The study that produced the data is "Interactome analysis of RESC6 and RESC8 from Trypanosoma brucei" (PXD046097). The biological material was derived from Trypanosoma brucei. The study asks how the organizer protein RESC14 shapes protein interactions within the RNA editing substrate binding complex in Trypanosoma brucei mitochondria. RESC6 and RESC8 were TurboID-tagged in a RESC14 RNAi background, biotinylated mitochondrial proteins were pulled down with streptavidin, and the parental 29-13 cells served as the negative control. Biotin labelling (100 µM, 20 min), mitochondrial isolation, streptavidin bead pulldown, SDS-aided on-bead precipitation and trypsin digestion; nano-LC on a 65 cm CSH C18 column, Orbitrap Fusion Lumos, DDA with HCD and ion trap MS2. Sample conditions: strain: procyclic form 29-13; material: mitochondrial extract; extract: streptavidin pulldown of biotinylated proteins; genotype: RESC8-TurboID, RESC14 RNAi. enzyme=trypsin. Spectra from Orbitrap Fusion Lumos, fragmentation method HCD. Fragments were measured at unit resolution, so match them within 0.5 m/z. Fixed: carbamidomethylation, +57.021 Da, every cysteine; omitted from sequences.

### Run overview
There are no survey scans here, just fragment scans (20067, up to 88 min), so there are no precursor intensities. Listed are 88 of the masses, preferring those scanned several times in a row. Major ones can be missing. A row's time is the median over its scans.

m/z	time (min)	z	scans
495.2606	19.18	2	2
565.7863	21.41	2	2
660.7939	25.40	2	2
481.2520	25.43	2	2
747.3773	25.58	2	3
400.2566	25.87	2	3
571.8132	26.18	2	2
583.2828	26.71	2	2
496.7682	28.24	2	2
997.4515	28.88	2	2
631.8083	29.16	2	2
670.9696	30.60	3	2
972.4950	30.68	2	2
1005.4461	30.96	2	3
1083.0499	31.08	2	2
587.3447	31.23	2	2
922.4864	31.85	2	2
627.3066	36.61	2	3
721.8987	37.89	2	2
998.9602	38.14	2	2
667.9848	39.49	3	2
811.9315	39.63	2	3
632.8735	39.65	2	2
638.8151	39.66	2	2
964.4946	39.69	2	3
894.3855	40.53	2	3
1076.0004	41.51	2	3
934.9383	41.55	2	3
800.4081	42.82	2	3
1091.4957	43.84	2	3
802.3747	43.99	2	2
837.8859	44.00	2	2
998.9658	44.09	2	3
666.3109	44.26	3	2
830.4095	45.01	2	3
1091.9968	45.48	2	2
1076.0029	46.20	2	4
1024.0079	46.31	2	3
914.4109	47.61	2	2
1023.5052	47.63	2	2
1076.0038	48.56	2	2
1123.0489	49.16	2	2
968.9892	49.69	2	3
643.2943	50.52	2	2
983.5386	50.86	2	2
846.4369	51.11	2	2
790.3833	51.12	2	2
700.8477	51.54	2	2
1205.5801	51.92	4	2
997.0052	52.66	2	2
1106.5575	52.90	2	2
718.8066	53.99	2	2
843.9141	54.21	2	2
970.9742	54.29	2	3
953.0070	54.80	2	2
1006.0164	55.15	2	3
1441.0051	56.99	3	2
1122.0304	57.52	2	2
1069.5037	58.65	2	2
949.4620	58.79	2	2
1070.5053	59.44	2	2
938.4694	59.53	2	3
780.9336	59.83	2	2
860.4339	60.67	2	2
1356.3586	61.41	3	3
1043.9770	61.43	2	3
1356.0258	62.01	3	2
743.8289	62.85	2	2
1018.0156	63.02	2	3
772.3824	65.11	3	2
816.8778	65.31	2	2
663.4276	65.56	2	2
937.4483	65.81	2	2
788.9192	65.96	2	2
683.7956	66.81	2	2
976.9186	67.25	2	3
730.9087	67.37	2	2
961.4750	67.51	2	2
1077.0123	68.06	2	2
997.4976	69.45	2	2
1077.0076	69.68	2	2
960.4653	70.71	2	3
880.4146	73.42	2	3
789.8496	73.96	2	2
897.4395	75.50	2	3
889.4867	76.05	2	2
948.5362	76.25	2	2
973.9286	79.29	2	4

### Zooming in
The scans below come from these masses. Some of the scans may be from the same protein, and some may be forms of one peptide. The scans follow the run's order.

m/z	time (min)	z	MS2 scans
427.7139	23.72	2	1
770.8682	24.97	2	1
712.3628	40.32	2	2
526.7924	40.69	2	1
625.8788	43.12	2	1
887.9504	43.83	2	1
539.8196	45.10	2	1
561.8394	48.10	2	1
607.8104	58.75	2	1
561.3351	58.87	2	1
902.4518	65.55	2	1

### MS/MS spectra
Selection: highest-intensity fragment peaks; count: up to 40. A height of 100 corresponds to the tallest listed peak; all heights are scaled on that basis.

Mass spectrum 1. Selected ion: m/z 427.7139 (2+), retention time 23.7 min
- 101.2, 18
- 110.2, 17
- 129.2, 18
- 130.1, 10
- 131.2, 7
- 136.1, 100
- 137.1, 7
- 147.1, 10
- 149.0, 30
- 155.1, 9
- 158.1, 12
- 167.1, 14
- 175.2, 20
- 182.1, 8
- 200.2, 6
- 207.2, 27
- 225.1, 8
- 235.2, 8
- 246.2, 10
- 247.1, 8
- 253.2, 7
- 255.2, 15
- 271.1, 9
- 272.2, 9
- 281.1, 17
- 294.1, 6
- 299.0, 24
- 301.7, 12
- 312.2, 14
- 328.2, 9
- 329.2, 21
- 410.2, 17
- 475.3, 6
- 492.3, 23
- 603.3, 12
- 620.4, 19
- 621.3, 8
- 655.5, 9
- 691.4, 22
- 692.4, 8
Peptide: YAQYGPR
Match probability: 99%
Protein: Trans sialidase, putative (Tb05.29K2.440, Q57VW9)
Annotated peaks: y1-17 at 158.1, y1 at 175.2, a2 at 207.2, b2 at 235.2, y2-17 at 255.2, y2 at 272.2, y3-17 at 312.2, y3 at 329.2, y4-17 at 475.3, y4 at 492.3, y5-17 at 603.3, y5 at 620.4, y5 isotope at 621.3, y6 at 691.4, y6 isotope at 692.4

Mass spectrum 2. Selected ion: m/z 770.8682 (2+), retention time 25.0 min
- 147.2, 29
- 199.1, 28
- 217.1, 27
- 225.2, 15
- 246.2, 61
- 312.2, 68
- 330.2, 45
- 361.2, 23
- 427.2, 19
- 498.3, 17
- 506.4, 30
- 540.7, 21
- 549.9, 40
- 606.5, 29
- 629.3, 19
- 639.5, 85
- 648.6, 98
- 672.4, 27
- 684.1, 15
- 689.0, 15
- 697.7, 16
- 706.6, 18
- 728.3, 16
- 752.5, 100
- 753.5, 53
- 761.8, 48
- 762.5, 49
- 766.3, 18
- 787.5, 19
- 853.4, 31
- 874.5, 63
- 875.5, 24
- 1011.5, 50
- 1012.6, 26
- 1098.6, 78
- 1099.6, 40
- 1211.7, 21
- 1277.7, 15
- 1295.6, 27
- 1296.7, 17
Peptide: ESLLSHSDSSHDVK
Match probability: 99%
Protein: Trans sialidase, putative (Tb05.29K2.440, Q57VW9)
Annotated peaks: y1 at 147.2, b2-18 at 199.1, b2 at 217.1, y2 at 246.2, b3-18 at 312.2, b3 at 330.2, y3 at 361.2, y4 at 498.3, y9^2+ at 506.4, y10^2+ at 549.9, y11^2+ at 606.5, b12^2+ at 648.6, y6 at 672.4, y13^2+ at 706.6, prec-18^2+ at 761.8, y7 at 787.5, y8 at 874.5, y8 isotope at 875.5, y9 at 1011.5, y9 isotope at 1012.6, y10 at 1098.6, y10 isotope at 1099.6, y11 at 1211.7, b12-18 at 1277.7, b12 at 1295.6, b12 isotope at 1296.7

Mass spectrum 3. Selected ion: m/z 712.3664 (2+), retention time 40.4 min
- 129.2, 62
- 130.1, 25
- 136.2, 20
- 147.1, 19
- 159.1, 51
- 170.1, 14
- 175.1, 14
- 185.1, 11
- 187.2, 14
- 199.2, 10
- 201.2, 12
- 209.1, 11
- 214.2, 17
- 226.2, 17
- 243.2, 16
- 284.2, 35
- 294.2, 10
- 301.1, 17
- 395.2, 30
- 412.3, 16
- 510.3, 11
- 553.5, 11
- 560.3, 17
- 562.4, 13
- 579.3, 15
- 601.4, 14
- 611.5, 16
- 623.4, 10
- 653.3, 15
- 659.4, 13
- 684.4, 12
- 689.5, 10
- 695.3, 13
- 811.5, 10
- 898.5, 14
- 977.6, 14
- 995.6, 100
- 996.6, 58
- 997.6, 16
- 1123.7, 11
Peptide: WNKPSSLTDTFK
Match probability: 99%
Protein: Trans sialidase, putative (Tb05.29K2.440, Q57VW9)
Annotated peaks: y1-18 at 129.2, y1 at 147.1, b2-17 at 284.2, y2 at 294.2, b2 at 301.1, y3 at 395.2, b3-17 at 412.3, y4 at 510.3, y10-18^2+ at 553.5, y10^2+ at 562.4, y5 at 611.5, y7 at 811.5, y8 at 898.5, y9-18 at 977.6, y9 at 995.6, y9 isotope at 996.6, y10 at 1123.7

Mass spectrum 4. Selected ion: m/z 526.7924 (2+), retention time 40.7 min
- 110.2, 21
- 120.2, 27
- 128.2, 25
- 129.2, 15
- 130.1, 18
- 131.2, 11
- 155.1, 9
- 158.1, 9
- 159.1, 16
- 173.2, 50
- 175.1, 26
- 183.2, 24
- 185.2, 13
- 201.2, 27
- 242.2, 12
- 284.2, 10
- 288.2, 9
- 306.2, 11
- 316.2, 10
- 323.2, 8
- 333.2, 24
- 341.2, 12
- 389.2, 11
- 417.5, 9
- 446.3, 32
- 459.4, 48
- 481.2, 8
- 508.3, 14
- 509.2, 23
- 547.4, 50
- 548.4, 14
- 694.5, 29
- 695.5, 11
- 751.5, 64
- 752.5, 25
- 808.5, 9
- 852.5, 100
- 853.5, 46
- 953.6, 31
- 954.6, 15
Peptide: VTTGFTLGTR
Match probability: 99%
Protein: Trans sialidase, putative (Tb05.29K2.440, Q57VW9)
Annotated peaks: immonium F at 120.2, y1-17 at 158.1, a2 at 173.2, y1 at 175.1, b2-18 at 183.2, b2 at 201.2, b3-18 at 284.2, y3-17 at 316.2, y3 at 333.2, b4-18 at 341.2, y4 at 446.3, y5 at 547.4, y5 isotope at 548.4, y6 at 694.5, y6 isotope at 695.5, y7 at 751.5, y7 isotope at 752.5, y8 at 852.5, y8 isotope at 853.5, y9 at 953.6, y9 isotope at 954.6

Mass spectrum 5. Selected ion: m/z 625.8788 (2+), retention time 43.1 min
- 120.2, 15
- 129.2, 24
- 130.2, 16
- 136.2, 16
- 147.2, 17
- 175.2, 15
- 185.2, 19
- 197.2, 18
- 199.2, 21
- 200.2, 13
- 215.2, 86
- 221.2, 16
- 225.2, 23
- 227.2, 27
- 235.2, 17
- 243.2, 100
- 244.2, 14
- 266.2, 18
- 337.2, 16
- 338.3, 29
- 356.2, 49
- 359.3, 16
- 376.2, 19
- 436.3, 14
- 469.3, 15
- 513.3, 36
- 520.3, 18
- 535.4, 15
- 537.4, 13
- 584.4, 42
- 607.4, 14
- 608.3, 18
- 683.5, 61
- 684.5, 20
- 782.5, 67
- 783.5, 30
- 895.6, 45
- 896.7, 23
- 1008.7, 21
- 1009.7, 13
Peptide: ELLLVVAHQTK
Match probability: 99%
Protein: Trans sialidase, putative (Tb05.29K2.440, Q57VW9)
Annotated peaks: y1-18 at 129.2, y1 at 147.2, a2 at 215.2, b2-18 at 225.2, b2 at 243.2, b3-18 at 338.3, b3 at 356.2, y3-17 at 359.3, y3 at 376.2, b4 at 469.3, y4 at 513.3, y5 at 584.4, y6 at 683.5, y6 isotope at 684.5, y7 at 782.5, y7 isotope at 783.5, y8 at 895.6, y8 isotope at 896.7, y9 at 1008.7, y9 isotope at 1009.7

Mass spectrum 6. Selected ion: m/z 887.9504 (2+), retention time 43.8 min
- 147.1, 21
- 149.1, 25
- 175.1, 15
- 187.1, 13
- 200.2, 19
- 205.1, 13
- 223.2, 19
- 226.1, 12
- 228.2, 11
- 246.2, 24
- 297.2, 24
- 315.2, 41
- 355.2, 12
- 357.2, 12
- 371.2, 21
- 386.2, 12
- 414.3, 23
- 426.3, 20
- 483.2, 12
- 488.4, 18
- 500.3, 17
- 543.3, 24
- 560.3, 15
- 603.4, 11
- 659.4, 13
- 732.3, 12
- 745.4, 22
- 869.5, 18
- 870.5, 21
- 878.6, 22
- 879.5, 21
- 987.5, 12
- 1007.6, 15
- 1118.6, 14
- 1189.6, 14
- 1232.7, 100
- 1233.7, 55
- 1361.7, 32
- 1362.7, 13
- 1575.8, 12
Peptide: AKDVEPQEGAFDLEVK
Match probability: 99%
Protein: Trans sialidase, putative (Tb05.29K2.440, Q57VW9)
Annotated peaks: y1 at 147.1, b2 at 200.2, y2-18 at 228.2, y2 at 246.2, b3-18 at 297.2, b3 at 315.2, y3-18 at 357.2, a4 at 386.2, b4 at 414.3, y4 at 488.4, b5 at 543.3, y5 at 603.4, a8 at 869.5, y8 at 878.6, y9 at 1007.6, y10-17 at 1118.6, y11 at 1232.7, y11 isotope at 1233.7, y12 at 1361.7, y12 isotope at 1362.7, y14 at 1575.8

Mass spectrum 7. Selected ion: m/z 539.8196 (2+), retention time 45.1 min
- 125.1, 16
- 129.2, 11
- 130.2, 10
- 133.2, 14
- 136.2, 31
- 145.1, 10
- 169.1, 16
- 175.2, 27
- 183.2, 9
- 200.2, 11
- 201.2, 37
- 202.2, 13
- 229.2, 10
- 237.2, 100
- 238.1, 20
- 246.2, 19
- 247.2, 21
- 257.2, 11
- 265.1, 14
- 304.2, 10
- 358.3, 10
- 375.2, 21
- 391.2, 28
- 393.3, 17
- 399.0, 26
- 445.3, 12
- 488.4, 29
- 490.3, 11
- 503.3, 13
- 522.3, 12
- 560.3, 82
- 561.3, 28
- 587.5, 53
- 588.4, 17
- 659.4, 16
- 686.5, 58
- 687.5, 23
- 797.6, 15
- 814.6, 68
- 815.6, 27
Peptide: TYQVVLTVR
Match probability: 99%
Protein: Trans sialidase, putative (Tb05.29K2.440, Q57VW9)
Annotated peaks: immonium Y at 136.2, y1 at 175.2, a2 at 237.2, b2-18 at 247.2, b2 at 265.1, y3-17 at 358.3, y3 or b3-18 at 375.2, b3 at 393.3, y4 at 488.4, y5 at 587.5, y5 isotope at 588.4, y6 at 686.5, y6 isotope at 687.5, y7 at 814.6, y7 isotope at 815.6

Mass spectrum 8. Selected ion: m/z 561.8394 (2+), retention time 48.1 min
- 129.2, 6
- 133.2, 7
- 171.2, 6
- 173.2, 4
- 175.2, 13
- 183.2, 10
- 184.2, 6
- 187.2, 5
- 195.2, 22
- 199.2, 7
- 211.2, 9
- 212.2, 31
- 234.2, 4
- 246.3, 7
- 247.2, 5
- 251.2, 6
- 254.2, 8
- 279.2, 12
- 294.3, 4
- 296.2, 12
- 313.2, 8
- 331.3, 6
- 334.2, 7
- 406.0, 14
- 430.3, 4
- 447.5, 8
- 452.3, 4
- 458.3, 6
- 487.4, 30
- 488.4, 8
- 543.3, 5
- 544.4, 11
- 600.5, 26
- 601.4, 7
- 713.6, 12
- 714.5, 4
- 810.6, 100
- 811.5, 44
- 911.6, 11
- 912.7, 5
Peptide: NPTPLLGVGVR
Match probability: 99%
Protein: Trans sialidase, putative (Tb05.29K2.440, Q57VW9)
Annotated peaks: y1 at 175.2, b2-17 at 195.2, b2 at 212.2, b3-17 at 296.2, b3 at 313.2, y3 at 331.3, y8^2+ at 406.0, y4 at 430.3, y9-18^2+ at 447.5, y5 at 487.4, y5 isotope at 488.4, y6 at 600.5, y6 isotope at 601.4, y7 at 713.6, y7 isotope at 714.5, y8 at 810.6, y8 isotope at 811.5, y9 at 911.6, y9 isotope at 912.7

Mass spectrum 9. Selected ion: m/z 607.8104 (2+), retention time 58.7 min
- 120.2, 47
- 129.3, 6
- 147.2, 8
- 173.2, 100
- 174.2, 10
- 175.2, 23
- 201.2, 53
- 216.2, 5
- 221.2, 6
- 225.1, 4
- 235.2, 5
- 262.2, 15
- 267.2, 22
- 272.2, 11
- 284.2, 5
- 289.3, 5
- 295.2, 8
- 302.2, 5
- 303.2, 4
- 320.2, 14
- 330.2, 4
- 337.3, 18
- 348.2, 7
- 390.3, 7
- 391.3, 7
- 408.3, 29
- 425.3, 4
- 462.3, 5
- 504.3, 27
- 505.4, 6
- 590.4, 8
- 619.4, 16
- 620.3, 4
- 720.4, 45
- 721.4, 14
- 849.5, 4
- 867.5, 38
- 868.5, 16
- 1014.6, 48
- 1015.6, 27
Peptide: SIFFTDLTDR
Match probability: 99%
Protein: Trans sialidase, putative (Tb05.29K2.440, Q57VW9)
Annotated peaks: immonium F at 120.2, a2 at 173.2, y1 at 175.2, b2 at 201.2, y2-18 at 272.2, a3 at 320.2, b3-18 at 330.2, b3 at 348.2, y3 at 391.3, y7-18^2+ at 425.3, y4 at 504.3, y4 isotope at 505.4, y5 at 619.4, y5 isotope at 620.3, y6 at 720.4, y6 isotope at 721.4, y7-18 at 849.5, y7 at 867.5, y7 isotope at 868.5, y8 at 1014.6, y8 isotope at 1015.6

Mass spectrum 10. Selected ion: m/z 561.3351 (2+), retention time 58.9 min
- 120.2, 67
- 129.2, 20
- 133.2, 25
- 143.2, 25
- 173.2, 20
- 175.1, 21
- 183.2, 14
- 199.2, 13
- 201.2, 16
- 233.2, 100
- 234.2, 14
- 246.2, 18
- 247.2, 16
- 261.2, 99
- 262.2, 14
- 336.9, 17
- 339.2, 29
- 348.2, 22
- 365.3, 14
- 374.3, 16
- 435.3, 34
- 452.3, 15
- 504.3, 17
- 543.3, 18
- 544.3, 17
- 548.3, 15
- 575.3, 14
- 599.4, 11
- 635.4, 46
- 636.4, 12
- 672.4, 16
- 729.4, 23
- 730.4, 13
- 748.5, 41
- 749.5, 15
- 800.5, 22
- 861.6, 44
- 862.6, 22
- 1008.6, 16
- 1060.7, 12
Peptide: IFLLSLSSNK
Match probability: 99%
Protein: Trans sialidase, putative (Tb05.29K2.440, Q57VW9)
Annotated peaks: immonium F at 120.2, y1-18 at 129.2, a2 at 233.2, y2 or b2 at 261.2, y3 at 348.2, b3 at 374.3, y4 at 435.3, y5 at 548.3, y6 at 635.4, y6 isotope at 636.4, y7 at 748.5, y7 isotope at 749.5, y8 at 861.6, y8 isotope at 862.6, y9 at 1008.6

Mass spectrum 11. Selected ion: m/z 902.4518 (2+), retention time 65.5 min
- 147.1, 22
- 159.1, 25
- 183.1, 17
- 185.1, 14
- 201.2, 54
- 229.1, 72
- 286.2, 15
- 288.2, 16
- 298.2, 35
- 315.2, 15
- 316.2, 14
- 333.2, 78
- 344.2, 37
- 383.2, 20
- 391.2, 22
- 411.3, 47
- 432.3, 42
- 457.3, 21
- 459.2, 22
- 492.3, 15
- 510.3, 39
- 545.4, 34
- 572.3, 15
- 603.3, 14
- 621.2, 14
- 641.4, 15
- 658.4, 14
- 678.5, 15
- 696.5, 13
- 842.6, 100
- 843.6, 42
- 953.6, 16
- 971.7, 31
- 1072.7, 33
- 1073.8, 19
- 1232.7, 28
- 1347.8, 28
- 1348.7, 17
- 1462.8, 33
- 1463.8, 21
Peptide: LDIDDCTEPSLLVWK
Match probability: 99%
Protein: Trans sialidase, putative (Tb05.29K2.440, Q57VW9)
Annotated peaks: y1 at 147.1, immonium W at 159.1, a2 at 201.2, b2 at 229.1, y2-18 at 315.2, y2 at 333.2, y3 at 432.3, b4 at 457.3, y4 at 545.4, b5 at 572.3, y5-17 at 641.4, y5 at 658.4, y7 at 842.6, y7 isotope at 843.6, y8-18 at 953.6, y8 at 971.7, y9 at 1072.7, y9 isotope at 1073.8, y10 at 1232.7, y11 at 1347.8, y11 isotope at 1348.7, y12 at 1462.8, y12 isotope at 1463.8

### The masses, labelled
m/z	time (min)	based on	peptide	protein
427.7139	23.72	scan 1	YAQYGPR	Tb05.29K2.440
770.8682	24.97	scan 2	ESLLSHSDSSHDVK	Tb05.29K2.440
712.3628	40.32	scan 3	WNKPSSLTDTFK	Tb05.29K2.440
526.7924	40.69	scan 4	VTTGFTLGTR	Tb05.29K2.440
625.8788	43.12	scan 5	ELLLVVAHQTK	Tb05.29K2.440
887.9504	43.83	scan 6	AKDVEPQEGAFDLEVK	Tb05.29K2.440
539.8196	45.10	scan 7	TYQVVLTVR	Tb05.29K2.440
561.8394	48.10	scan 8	NPTPLLGVGVR	Tb05.29K2.440
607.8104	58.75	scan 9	SIFFTDLTDR	Tb05.29K2.440
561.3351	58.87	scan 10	IFLLSLSSNK	Tb05.29K2.440
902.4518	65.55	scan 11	LDIDDCTEPSLLVWK	Tb05.29K2.440

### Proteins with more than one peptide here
- Scans 1, 2, 3, 4, 5, 6, 7, 8, 9, 10 and 11: 11 peptides of Trans sialidase, putative (Tb05.29K2.440, Q57VW9). These scans cover residues 61-74, 149-155, 163-188, 207-218, 277-291, 293-303, 420-429, 501-510, 548-558 and 596-604 of its 775 residues.